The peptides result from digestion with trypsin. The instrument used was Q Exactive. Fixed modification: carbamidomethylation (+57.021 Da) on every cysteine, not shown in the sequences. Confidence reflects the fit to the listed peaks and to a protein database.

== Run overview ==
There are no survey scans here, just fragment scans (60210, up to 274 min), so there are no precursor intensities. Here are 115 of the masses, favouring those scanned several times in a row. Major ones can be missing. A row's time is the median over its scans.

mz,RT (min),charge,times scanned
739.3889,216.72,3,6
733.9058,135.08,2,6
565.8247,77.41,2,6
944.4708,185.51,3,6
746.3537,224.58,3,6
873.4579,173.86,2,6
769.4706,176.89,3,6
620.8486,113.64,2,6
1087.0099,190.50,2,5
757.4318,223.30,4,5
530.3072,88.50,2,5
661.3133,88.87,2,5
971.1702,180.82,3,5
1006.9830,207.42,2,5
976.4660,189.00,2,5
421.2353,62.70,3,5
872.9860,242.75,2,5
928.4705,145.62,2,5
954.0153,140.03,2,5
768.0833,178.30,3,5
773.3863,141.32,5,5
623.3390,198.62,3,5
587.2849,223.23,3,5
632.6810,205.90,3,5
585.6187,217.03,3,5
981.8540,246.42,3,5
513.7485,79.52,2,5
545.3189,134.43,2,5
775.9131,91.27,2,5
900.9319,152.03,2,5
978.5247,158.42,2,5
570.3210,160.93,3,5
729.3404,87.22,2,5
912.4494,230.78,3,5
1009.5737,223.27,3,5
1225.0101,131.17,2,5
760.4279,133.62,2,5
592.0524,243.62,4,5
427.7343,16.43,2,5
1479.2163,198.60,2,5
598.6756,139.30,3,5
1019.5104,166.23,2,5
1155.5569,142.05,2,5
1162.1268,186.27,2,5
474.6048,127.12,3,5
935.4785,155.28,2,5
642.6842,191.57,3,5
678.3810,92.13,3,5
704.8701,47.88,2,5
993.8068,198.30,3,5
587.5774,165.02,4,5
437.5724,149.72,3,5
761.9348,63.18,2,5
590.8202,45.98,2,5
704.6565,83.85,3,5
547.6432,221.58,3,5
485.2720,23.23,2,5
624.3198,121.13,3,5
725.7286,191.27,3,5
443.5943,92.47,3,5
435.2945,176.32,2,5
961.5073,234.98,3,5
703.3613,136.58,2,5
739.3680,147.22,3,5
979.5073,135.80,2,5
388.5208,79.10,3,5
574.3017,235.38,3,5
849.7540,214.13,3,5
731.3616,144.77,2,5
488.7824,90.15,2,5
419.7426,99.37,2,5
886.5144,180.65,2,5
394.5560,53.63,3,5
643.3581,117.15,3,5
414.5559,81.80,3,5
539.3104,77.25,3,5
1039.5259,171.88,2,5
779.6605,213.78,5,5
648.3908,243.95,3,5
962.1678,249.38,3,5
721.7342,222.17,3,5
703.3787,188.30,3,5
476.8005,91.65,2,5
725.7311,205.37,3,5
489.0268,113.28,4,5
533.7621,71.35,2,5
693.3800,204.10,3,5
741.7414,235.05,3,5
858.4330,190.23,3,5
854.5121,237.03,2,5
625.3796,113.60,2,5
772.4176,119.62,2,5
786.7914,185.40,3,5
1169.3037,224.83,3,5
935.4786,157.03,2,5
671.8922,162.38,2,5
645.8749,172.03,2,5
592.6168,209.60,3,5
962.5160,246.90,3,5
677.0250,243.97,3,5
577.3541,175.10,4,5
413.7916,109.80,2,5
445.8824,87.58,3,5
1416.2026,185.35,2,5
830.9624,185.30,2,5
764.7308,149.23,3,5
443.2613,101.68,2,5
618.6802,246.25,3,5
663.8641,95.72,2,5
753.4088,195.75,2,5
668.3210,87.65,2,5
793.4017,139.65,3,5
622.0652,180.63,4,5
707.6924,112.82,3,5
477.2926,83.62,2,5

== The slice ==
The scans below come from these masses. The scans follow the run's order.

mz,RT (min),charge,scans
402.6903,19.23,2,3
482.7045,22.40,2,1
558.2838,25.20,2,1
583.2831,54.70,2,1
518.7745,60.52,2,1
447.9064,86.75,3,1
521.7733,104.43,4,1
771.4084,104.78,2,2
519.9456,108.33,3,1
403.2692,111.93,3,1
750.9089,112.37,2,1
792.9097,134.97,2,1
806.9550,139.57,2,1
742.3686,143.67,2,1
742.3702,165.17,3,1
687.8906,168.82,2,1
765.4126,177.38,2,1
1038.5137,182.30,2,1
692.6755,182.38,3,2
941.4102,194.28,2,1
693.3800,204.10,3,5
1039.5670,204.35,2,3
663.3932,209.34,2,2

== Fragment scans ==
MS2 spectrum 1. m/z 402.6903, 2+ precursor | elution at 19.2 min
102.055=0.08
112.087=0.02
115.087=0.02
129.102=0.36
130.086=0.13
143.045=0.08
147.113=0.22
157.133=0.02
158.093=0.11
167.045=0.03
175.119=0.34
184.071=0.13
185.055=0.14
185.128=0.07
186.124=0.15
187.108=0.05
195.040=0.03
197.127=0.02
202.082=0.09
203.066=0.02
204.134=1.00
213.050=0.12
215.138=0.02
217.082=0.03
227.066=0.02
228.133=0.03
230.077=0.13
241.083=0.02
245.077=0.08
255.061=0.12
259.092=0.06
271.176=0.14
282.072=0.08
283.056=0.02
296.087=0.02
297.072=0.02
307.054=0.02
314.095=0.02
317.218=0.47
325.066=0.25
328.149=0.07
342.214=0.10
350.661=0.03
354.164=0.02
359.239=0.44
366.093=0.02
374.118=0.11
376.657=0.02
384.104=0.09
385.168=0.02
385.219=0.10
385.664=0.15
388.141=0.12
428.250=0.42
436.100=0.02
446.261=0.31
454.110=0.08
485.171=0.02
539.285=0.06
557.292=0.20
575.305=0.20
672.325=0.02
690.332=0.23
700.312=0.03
Interpretation: NDEELGK (prob. 95%)
Peak annotations: 102.055: imm(E) | 129.102: y1-H2O | 130.086: y1-NH3 | 147.113: y1 | 186.124: y2-H2O | 187.108: y2-NH3 | 202.082: a2 | 204.134: y2 | 213.050: b2-NH3 | 217.082: internal-DE-CO | 227.066: internal-DE-H2O | 230.077: b2 | 241.083: internal-EE-H2O | 245.077: internal-DE | 259.092: internal-EE | 317.218: y3 | 374.118: internal-DEE | 428.250: y4-H2O | 446.261: y4 | 557.292: y5-H2O | 575.305: y5 | 672.325: y6-H2O | 690.332: y6

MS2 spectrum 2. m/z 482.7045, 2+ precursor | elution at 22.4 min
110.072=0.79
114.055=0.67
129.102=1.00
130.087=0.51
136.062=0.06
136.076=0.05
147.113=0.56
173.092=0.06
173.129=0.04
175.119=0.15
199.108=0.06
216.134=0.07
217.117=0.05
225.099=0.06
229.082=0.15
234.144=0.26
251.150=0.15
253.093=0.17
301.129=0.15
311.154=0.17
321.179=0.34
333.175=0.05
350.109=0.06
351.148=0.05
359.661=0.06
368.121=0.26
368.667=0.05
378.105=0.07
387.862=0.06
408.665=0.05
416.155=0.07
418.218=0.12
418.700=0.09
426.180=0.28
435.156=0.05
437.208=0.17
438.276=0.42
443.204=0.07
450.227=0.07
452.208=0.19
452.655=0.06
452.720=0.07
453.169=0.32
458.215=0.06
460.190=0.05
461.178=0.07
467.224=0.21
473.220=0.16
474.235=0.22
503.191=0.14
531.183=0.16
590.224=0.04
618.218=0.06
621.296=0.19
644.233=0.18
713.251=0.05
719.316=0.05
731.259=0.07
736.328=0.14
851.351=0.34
Interpretation: [+42.0106]-ADDHYSSK (prob. 99%)
Peak annotations: 110.072: imm(H) | 114.055: b1 | 129.102: y1-H2O | 130.087: y1-NH3 | 136.076: imm(Y) | 147.113: y1 | 216.134: y2-H2O | 217.117: y2-NH3 | 225.099: internal-DH-CO | 229.082: b2 | 234.144: y2 | 253.093: internal-DH | 301.129: internal-HY | 311.154: y5(2+) | 321.179: y3 | 359.661: y6-H2O(2+) | 368.121: internal-DDH | 368.667: y6(2+) | 416.155: internal-DHY | 426.180: y7(2+) | 503.191: internal-DHYS | 531.183: internal-DDHY | 621.296: y5 | 644.233: b5 | 713.251: b6-H2O | 731.259: b6 | 736.328: y6 | 851.351: y7

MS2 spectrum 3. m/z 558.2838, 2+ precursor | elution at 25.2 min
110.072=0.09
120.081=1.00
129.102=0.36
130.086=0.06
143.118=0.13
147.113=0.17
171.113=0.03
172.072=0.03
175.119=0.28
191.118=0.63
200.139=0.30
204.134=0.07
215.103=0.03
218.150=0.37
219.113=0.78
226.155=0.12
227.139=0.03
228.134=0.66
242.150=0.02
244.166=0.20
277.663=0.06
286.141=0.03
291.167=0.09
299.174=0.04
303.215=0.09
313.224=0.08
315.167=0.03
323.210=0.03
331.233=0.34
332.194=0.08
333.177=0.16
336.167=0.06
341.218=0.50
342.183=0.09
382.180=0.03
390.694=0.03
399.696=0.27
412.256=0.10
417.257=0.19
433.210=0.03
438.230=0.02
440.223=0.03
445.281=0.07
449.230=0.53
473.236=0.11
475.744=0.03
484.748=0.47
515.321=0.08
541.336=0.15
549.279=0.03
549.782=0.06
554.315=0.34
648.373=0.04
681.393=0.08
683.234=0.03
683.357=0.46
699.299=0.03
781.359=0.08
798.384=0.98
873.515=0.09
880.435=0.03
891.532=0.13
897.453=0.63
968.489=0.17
Interpretation: FAVDEHNKR (prob. 99%)
Peak annotations: 110.072: imm(H) | 120.081: imm(F) | 143.118: internal-AV-CO | 171.113: internal-AV | 175.119: y1 | 191.118: a2 | 215.103: internal-VD | 219.113: b2 | 277.663: y4(2+) | 286.141: internal-AVD | 303.215: y2 | 333.177: y5-H2O(2+) | 342.183: y5(2+) | 390.694: y6-H2O(2+) | 399.696: y6(2+) | 417.257: y3 | 433.210: b4 | 440.223: y7-H2O(2+) | 449.230: y7(2+) | 475.744: y8-H2O(2+) | 484.748: y8(2+) | 549.279: prec-H2O(2+) | 554.315: y4 | 683.357: y5 | 781.359: y6-NH3 | 798.384: y6 | 897.453: y7 | 968.489: y8

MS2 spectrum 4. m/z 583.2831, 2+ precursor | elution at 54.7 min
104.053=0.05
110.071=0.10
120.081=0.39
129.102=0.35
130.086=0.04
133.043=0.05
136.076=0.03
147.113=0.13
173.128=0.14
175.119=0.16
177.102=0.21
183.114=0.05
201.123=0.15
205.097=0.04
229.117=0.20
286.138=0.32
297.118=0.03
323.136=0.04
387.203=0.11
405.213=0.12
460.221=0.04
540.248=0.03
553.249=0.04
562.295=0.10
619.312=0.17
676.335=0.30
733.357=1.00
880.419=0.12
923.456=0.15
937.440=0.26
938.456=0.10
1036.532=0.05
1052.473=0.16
Interpretation: LDGFGGGGGSSVR (prob. 99%)
Peak annotations: 120.081: imm(F) | 175.119: y1 | 177.102: internal-GF-CO | 201.123: a2 | 205.097: internal-GF | 229.117: b2 | 286.138: b3 | 460.221: y11-H2O(2+) | 562.295: y6 | 619.312: y7 | 676.335: y8 | 733.357: y9 | 880.419: y10 | 937.440: y11 | 1052.473: y12

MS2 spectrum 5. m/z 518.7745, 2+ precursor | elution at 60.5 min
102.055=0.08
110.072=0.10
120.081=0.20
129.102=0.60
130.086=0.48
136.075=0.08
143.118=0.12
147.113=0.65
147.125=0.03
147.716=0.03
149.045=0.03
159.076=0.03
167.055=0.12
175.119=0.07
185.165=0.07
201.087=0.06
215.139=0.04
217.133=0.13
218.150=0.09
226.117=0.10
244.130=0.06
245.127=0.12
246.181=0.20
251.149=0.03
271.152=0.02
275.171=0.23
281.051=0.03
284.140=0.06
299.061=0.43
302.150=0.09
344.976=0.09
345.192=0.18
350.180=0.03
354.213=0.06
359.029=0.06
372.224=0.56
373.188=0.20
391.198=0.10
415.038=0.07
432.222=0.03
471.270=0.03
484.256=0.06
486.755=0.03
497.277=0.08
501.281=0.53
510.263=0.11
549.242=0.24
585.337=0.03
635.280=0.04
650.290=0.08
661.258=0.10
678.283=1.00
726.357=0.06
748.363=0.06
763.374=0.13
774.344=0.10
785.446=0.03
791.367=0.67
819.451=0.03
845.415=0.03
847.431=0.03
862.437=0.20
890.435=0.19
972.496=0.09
Interpretation: [+43.0058]-ARYDEIVK (prob. 70%)
Peak annotations: 102.055: imm(E) | 129.102: y1-H2O | 130.086: y1-NH3 | 136.075: imm(Y) | 147.113: y1 | 246.181: y2 | 271.152: b2 | 510.263: prec-NH3(2+) | 549.242: b4 | 650.290: a5 | 661.258: b5-NH3 | 678.283: b5 | 763.374: a6 | 774.344: b6-NH3 | 791.367: b6 | 862.437: a7 | 890.435: b7

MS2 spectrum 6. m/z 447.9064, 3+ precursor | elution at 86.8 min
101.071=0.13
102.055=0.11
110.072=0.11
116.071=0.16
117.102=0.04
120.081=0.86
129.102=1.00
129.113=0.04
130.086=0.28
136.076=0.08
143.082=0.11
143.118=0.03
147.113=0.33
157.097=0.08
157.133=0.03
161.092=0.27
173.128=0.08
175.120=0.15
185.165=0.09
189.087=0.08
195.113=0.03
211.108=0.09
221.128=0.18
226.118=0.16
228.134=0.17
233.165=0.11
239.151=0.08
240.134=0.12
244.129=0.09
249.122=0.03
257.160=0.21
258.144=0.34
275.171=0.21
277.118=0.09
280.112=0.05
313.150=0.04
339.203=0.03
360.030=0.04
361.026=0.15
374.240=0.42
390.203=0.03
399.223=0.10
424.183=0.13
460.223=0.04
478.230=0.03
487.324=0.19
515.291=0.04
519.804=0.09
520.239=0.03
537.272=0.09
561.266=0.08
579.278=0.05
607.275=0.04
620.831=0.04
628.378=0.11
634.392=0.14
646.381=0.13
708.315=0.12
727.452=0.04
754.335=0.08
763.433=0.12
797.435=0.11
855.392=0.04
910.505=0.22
Interpretation: TSDKFEFIVQK (prob. 99%)
Peak annotations: 101.071: imm(Q) | 102.055: imm(E) | 120.081: imm(F) | 129.102: y1-H2O | 130.086: y1-NH3 | 147.113: y1 | 161.092: a2 | 189.087: b2 | 228.134: internal-VQ | 244.129: internal-DK | 249.122: internal-FE-CO | 257.160: y2-H2O | 258.144: y2-NH3 | 275.171: y2 | 277.118: internal-FE | 374.240: y3 | 390.203: internal-EFI | 424.183: internal-FEF | 478.230: internal-SDKF | 487.324: y4 | 519.804: y8(2+) | 520.239: internal-DKFE | 537.272: internal-FEFI | 561.266: b5-H2O | 579.278: b5 | 620.831: y10(2+) | 634.392: y5 | 708.315: b6 | 763.433: y6 | 855.392: b7 | 910.505: y7

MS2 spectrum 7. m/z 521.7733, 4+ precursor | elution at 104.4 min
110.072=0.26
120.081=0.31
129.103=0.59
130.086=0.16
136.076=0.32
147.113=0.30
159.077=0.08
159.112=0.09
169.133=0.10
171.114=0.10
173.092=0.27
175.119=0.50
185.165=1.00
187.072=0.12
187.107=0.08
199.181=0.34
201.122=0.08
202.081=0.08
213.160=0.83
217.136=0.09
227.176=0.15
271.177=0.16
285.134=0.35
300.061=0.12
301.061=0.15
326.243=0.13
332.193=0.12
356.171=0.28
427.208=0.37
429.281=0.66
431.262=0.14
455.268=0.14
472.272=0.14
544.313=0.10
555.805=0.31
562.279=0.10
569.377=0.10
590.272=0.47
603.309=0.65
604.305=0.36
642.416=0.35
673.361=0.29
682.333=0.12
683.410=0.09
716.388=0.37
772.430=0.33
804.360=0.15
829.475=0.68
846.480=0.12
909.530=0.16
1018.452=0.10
Interpretation: FHAAYVDAVSNPFHVPGKK (prob. 99%)
Peak annotations: 110.072: imm(H) | 120.081: imm(F) | 129.103: y1-H2O | 130.086: y1-NH3 | 136.076: imm(Y) | 147.113: y1 | 285.134: b2 | 356.171: b3 | 427.208: b4 | 429.281: y4 | 455.268: y8(2+) | 555.805: y10(2+) | 562.279: a5 | 590.272: b5 | 804.360: b7 | 909.530: y8

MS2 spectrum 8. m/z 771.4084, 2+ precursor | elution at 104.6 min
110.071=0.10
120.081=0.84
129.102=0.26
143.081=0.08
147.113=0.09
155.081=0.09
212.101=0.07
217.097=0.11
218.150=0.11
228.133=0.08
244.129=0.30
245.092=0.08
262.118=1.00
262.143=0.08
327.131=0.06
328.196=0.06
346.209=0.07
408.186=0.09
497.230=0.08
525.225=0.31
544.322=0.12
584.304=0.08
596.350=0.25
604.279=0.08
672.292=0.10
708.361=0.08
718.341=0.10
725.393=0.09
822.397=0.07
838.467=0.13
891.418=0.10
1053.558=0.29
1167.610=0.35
Interpretation: FNINSQLEHLQAK (prob. 99%)
Peak annotations: 110.071: imm(H) | 120.081: imm(F) | 129.102: y1-H2O | 147.113: y1 | 218.150: y2 | 228.133: internal-NI | 245.092: b2-NH3 | 262.118: b2 | 328.196: y3-H2O | 346.209: y3 | 584.304: y10(2+) | 596.350: y5 | 708.361: y6-NH3 | 725.393: y6 | 838.467: y7 | 1053.558: y9 | 1167.610: y10

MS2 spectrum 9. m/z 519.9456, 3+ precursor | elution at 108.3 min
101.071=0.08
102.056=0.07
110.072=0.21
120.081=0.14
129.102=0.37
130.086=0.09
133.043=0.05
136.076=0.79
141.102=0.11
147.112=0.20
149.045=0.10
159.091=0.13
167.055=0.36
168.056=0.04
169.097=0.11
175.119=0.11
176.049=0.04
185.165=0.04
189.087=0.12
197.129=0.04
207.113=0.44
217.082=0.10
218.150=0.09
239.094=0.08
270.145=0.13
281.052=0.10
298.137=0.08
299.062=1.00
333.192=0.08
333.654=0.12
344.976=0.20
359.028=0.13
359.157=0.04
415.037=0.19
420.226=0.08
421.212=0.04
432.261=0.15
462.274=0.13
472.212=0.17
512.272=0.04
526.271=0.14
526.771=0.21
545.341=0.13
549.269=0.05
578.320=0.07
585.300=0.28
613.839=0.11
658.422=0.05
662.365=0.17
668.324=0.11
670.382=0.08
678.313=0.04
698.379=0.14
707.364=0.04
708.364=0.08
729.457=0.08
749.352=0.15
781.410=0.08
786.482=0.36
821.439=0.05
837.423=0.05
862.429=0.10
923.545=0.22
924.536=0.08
Interpretation: AYPATMHGALLSGLR (prob. 99%)
Peak annotations: 110.072: imm(H) | 136.076: imm(Y) | 175.119: y1 | 207.113: a2 | 270.145: internal-PAT | 432.261: y4 | 462.274: y9(2+) | 545.341: y5 | 578.320: y11(2+) | 613.839: y12(2+) | 658.422: y6 | 662.365: y13(2+) | 729.457: y7 | 786.482: y8 | 923.545: y9

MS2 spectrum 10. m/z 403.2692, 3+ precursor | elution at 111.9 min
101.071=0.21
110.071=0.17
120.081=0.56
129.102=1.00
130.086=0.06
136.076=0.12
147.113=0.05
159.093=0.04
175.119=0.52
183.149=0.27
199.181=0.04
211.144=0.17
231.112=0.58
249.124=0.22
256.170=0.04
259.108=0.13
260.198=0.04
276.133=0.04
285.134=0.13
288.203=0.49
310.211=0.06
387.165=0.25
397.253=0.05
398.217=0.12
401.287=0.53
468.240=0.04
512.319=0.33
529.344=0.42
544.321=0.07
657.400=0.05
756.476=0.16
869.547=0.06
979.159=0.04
Interpretation: LKPLVIFHLK (prob. 95%)
Peak annotations: 110.071: imm(H) | 120.081: imm(F) | 129.102: y1-H2O | 130.086: y1-NH3 | 147.113: y1 | 260.198: y2 | 397.253: y3 | 544.321: y4 | 657.400: y5 | 756.476: y6 | 869.547: y7

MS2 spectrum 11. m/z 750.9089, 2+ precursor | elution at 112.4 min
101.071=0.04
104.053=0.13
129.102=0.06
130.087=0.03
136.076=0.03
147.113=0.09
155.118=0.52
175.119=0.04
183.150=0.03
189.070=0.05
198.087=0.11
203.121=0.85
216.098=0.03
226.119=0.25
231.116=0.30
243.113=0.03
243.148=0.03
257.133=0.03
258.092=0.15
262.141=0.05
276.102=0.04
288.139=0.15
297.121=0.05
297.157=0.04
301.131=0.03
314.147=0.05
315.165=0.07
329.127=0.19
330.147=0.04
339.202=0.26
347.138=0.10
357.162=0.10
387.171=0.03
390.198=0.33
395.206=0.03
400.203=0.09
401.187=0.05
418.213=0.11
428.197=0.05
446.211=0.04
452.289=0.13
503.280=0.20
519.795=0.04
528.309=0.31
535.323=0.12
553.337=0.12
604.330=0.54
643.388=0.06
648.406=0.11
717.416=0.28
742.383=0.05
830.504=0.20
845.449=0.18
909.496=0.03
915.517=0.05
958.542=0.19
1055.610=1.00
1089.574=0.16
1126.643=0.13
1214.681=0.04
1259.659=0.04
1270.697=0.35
Interpretation: VMGSAPQLITIGADK (prob. 99%)
Peak annotations: 101.071: imm(Q) | 104.053: imm(M) | 129.102: y1-H2O | 130.087: y1-NH3 | 147.113: y1 | 189.070: internal-MG | 198.087: internal-GSA-H2O | 203.121: a2 | 216.098: internal-GSA | 226.119: internal-PQ | 231.116: b2 | 258.092: internal-MGS-H2O | 262.141: y2 | 276.102: internal-MGS | 288.139: b3 | 297.157: internal-APQ | 315.165: y3-H2O | 339.202: internal-PQL | 347.138: internal-MGSA | 357.162: b4-H2O | 390.198: y4 | 418.213: a5 | 428.197: b5-H2O | 446.211: b5 | 452.289: internal-PQLI | 503.280: y5 | 519.795: y10-NH3(2+) | 528.309: y10(2+) | 553.337: internal-PQLIT | 604.330: y6 | 717.416: y7 | 742.383: prec-NH3(2+) | 830.504: y8 | 958.542: y9 | 1055.610: y10 | 1126.643: y11 | 1270.697: y13

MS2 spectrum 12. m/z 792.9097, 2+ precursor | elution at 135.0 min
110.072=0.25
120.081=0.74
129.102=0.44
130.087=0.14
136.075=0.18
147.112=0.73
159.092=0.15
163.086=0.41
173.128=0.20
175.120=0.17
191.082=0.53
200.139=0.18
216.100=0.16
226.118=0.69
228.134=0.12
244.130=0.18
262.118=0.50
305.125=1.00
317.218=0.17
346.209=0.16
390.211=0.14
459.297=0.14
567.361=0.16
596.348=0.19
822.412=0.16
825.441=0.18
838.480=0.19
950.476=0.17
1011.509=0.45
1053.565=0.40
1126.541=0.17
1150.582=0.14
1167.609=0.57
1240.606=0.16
Compared with scan 8, this peptide measures about 43.00 Da heavier. Recurring here: that scan's y1, y3, y5, y7, y9 and y10. Shifted by that mass: scan 8's b2 to 305.125.
Interpretation: [+43.0058]-FNINSQLEHLQAK (prob. 85%)
Peak annotations: 110.072: imm(H) | 120.081: imm(F) | 129.102: y1-H2O | 130.087: y1-NH3 | 147.112: y1 | 163.086: a1 | 191.082: b1 | 200.139: y2-H2O | 216.100: internal-SQ | 228.134: internal-NI | 305.125: b2 | 346.209: y3 | 390.211: a3 | 459.297: y4 | 596.348: y5 | 838.480: y7 | 1053.565: y9 | 1126.541: b9 | 1150.582: y10-NH3 | 1167.609: y10

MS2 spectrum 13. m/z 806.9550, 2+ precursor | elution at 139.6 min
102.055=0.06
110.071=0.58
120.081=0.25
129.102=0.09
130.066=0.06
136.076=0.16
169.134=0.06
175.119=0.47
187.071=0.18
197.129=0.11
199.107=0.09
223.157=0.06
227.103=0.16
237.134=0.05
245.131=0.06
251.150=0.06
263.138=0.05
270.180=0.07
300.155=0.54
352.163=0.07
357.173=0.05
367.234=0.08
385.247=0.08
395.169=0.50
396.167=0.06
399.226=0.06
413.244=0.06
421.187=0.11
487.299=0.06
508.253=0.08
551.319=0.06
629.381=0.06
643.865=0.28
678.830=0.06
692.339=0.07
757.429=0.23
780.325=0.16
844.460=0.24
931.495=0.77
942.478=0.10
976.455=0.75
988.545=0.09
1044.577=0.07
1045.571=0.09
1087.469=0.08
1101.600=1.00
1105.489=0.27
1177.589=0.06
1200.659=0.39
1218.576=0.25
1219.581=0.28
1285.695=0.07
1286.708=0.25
Interpretation: EGLLVGISSGAAAAAAVR (prob. 99%)
Peak annotations: 102.055: a1 | 175.119: y1 | 187.071: b2 | 270.180: internal-LVG | 300.155: b3 | 385.247: a4 | 413.244: b4 | 487.299: y5 | 551.319: b6-H2O | 757.429: y9 | 844.460: y10 | 931.495: y11 | 1044.577: y12 | 1101.600: y13 | 1200.659: y14

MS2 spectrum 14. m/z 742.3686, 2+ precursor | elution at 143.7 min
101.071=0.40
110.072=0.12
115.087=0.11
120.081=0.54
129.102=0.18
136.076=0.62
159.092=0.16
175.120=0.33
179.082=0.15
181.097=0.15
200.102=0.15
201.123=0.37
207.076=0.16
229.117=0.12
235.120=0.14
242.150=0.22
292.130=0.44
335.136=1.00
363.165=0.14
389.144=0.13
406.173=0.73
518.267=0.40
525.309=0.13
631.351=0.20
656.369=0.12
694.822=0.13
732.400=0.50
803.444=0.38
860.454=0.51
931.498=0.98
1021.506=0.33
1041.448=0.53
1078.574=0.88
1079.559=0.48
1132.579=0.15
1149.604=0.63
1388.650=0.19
Interpretation: [+43.0058]-YQAFAQTLQQSR (prob. 85%)
Peak annotations: 101.071: imm(Q) | 120.081: imm(F) | 136.076: imm(Y) | 175.120: y1 | 179.082: a1 | 200.102: internal-QA | 207.076: b1 | 242.150: internal-LQ | 335.136: b2 | 389.144: b3-NH3 | 406.173: b3 | 518.267: y4 | 631.351: y5 | 732.400: y6 | 860.454: y7 | 931.498: y8 | 1078.574: y9 | 1132.579: y10-NH3 | 1149.604: y10

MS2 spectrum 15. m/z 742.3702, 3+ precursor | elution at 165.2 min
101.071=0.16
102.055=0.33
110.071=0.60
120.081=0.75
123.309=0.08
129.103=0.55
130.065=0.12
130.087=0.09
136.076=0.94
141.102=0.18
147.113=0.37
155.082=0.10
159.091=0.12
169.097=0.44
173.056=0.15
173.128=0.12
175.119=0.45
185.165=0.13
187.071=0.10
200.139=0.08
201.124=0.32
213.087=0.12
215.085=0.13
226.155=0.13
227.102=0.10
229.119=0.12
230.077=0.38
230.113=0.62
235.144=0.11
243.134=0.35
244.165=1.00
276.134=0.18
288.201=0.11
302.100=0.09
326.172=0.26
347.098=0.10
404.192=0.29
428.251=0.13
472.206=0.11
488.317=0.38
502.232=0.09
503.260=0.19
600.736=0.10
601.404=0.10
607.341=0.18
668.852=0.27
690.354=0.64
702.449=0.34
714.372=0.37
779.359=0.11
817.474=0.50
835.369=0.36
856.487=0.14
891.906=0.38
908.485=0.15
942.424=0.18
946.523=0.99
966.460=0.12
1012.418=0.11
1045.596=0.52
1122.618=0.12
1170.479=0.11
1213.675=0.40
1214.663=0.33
Interpretation: FQQVYCGEPAVEDTISILR (prob. 99%)
Peak annotations: 101.071: imm(Q) | 102.055: imm(E) | 120.081: imm(F) | 136.076: imm(Y) | 175.119: y1 | 276.134: b2 | 288.201: y2 | 347.098: internal-CGE | 404.192: b3 | 488.317: y4 | 503.260: b4 | 601.404: y5 | 607.341: y11(2+) | 702.449: y6 | 817.474: y7 | 946.523: y8 | 1012.418: b8 | 1045.596: y9 | 1213.675: y11

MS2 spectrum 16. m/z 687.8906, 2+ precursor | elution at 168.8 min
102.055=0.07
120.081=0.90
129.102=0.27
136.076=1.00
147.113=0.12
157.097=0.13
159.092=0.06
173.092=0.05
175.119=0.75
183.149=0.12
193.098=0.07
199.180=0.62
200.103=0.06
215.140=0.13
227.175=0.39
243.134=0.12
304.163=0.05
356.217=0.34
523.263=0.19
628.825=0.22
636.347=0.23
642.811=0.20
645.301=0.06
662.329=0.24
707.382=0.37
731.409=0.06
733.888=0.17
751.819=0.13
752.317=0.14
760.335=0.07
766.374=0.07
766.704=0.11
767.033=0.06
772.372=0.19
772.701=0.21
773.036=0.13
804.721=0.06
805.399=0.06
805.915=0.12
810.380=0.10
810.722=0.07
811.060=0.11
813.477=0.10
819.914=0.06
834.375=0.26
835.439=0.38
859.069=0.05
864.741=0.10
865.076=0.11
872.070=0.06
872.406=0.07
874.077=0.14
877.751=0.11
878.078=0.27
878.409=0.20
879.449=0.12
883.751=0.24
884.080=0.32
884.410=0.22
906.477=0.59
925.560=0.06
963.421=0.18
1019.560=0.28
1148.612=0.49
Interpretation: LIELAQALFSNR (prob. 99%)
Peak annotations: 102.055: imm(E) | 120.081: imm(F) | 175.119: y1 | 199.180: a2 | 200.103: internal-AQ | 215.140: internal-IE-CO | 227.175: b2 | 243.134: internal-IE | 356.217: b3 | 523.263: y4 | 636.347: y5 | 707.382: y6 | 835.439: y7 | 906.477: y8 | 1019.560: y9 | 1148.612: y10

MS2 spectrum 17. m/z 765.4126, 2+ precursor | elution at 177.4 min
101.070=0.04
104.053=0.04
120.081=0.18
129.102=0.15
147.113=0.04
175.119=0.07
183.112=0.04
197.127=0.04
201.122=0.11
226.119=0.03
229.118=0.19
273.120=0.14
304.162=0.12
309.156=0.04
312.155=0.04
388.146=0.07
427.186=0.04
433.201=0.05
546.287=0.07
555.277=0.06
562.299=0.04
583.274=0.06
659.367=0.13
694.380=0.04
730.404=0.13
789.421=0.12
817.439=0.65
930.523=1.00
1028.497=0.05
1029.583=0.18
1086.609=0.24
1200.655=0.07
Interpretation: none found

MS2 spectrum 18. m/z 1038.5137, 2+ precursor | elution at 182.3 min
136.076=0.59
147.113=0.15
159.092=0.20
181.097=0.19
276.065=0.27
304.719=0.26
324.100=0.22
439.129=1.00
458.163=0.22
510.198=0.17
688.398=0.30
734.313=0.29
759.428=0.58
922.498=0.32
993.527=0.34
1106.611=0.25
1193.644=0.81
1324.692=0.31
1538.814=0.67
Interpretation: YCDVTLMSLAYAGTGNVLK (prob. 99%)
Peak annotations: 136.076: imm(Y) | 147.113: y1 | 276.065: internal-CD | 324.100: b2 | 439.129: b3 | 688.398: y7 | 734.313: b6-H2O | 759.428: y8 | 922.498: y9 | 993.527: y10 | 1106.611: y11 | 1193.644: y12 | 1324.692: y13 | 1538.814: y15

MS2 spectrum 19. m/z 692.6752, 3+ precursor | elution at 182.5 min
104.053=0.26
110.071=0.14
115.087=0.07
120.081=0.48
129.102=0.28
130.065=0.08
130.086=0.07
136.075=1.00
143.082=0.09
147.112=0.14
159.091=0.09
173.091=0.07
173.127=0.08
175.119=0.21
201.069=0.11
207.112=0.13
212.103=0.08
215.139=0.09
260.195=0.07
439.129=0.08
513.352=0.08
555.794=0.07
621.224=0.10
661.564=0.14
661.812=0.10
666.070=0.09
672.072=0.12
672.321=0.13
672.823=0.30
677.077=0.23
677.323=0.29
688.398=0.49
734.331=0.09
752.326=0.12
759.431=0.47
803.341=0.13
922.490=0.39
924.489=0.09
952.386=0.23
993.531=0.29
The same neutral mass as scan 18, at another charge and at about the same time. Shared peaks include that scan's b3, y1, y7, y8, y9 and y10.
Interpretation: YCDVTLMSLAYAGTGNVLK (prob. 90%)
Peak annotations: 104.053: imm(M) | 129.102: y1-H2O | 130.086: y1-NH3 | 136.075: imm(Y) | 147.112: y1 | 215.139: internal-TL | 260.195: y2 | 439.129: b3 | 621.224: b5-H2O | 688.398: y7 | 752.326: b6 | 759.431: y8 | 922.490: y9 | 952.386: b8-H2O | 993.531: y10

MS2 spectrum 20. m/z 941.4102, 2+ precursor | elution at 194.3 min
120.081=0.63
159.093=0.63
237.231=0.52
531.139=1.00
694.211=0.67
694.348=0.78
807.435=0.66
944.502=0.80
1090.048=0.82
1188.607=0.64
Interpretation: unassigned

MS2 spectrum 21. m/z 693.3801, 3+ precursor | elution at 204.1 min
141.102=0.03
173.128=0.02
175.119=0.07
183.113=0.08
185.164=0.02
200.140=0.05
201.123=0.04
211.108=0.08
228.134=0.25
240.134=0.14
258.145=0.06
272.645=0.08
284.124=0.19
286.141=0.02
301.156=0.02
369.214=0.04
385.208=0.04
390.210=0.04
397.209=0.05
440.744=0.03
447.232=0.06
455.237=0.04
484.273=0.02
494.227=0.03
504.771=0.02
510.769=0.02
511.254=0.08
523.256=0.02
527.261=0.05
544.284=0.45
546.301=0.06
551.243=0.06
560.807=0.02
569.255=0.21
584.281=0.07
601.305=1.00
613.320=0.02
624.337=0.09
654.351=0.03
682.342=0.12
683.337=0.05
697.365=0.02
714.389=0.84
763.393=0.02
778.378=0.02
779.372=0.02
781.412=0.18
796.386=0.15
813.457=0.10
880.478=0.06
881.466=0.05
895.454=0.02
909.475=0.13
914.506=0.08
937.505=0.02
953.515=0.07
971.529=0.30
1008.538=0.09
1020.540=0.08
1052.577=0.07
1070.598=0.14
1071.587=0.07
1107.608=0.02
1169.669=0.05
Interpretation: INPGEIGDIVVGTVLGPGSQR (prob. 99%)
Peak annotations: 173.128: internal-TV-CO | 175.119: y1 | 183.113: internal-TV-H2O | 200.140: a2 | 201.123: internal-TV | 211.108: b2-NH3 | 228.134: b2 | 240.134: internal-VGT-H2O | 258.145: internal-VGT | 272.645: y5(2+) | 284.124: internal-PGE | 286.141: internal-IGD | 301.156: y6(2+) | 385.208: internal-GDIV | 390.210: y3 | 397.209: internal-PGEI | 447.232: y4 | 494.227: b5-NH3 | 511.254: b5 | 527.261: y5-NH3 | 544.284: y5 | 569.255: internal-PGEIGD | 584.281: y6-NH3 | 601.305: y6 | 624.337: b6 | 697.365: y7-NH3 | 714.389: y7 | 778.378: b8-H2O | 796.386: b8 | 813.457: y8 | 909.475: b9 | 914.506: y9 | 953.515: y10-H2O | 971.529: y10 | 1008.538: b10 | 1052.577: y11-H2O | 1070.598: y11 | 1107.608: b11 | 1169.669: y12

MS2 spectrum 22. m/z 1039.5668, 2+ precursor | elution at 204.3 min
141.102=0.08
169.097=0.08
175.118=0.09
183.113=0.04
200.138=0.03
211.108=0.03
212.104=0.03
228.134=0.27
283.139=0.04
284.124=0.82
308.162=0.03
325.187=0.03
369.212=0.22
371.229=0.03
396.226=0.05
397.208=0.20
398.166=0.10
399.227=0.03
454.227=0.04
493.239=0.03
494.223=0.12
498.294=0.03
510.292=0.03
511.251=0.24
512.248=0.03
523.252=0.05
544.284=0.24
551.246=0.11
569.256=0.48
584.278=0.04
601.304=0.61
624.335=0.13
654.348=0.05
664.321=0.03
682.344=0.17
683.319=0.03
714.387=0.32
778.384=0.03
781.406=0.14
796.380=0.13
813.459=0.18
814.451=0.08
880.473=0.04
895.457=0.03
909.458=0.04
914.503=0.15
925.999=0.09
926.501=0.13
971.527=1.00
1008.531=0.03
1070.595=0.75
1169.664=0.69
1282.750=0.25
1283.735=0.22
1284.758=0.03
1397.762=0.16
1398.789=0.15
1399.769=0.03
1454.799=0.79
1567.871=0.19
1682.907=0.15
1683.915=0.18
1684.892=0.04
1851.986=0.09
The same neutral mass as scan 21, at another charge and at about the same time. Shared peaks include scan 21's y5, y6, y7, y8, y9, y10, y11 and y12.
Interpretation: INPGEIGDIVVGTVLGPGSQR (prob. 99%)
Peak annotations: 175.118: y1 | 200.138: a2 | 211.108: b2-NH3 | 212.104: internal-NP | 228.134: b2 | 284.124: internal-PGE | 308.162: b3-NH3 | 325.187: b3 | 371.229: internal-GTVL | 397.208: internal-PGEI | 398.166: internal-NPGE | 399.227: internal-IGDI | 454.227: internal-PGEIG | 493.239: b5-H2O | 494.223: b5-NH3 | 511.251: b5 | 544.284: y5 | 569.256: internal-PGEIGD | 584.278: y6-NH3 | 601.304: y6 | 624.335: b6 | 664.321: b7-NH3 | 714.387: y7 | 796.380: b8 | 813.459: y8 | 909.458: b9 | 914.503: y9 | 925.999: y19(2+) | 926.501: y19(2+) M+1 | 971.527: y10 | 1008.531: b10 | 1070.595: y11 | 1169.664: y12 | 1282.750: y13 | 1397.762: y14 | 1454.799: y15 | 1567.871: y16

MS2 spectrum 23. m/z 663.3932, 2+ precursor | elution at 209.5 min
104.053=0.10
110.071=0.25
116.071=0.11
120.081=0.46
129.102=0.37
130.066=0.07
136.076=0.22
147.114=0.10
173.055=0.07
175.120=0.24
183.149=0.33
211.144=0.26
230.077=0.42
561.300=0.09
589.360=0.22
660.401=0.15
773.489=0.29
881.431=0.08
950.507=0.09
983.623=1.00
Interpretation: DGGIPLLATLLSR (prob. 99%)
Peak annotations: 173.055: b2 | 175.120: y1 | 183.149: internal-IP-CO | 211.144: internal-IP | 230.077: b3 | 589.360: y5 | 660.401: y6 | 773.489: y7 | 983.623: y9

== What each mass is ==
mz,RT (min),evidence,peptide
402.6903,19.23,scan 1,NDEELGK
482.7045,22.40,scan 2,[+42.0106]-ADDHYSSK
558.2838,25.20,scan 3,FAVDEHNKR
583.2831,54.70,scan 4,LDGFGGGGGSSVR
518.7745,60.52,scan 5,[+43.0058]-ARYDEIVK (uncertain)
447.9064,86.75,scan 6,TSDKFEFIVQK
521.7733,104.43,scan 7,FHAAYVDAVSNPFHVPGKK
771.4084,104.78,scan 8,FNINSQLEHLQAK
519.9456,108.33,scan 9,AYPATMHGALLSGLR
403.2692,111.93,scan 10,LKPLVIFHLK
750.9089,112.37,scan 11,VMGSAPQLITIGADK
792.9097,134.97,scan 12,[+43.0058]-FNINSQLEHLQAK
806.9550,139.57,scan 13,EGLLVGISSGAAAAAAVR
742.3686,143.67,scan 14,[+43.0058]-YQAFAQTLQQSR
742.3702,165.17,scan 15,FQQVYCGEPAVEDTISILR
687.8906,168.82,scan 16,LIELAQALFSNR
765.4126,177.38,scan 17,no label
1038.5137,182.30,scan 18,YCDVTLMSLAYAGTGNVLK
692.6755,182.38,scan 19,YCDVTLMSLAYAGTGNVLK
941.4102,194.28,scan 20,no label
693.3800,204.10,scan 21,INPGEIGDIVVGTVLGPGSQR
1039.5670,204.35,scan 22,INPGEIGDIVVGTVLGPGSQR
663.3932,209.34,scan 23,DGGIPLLATLLSR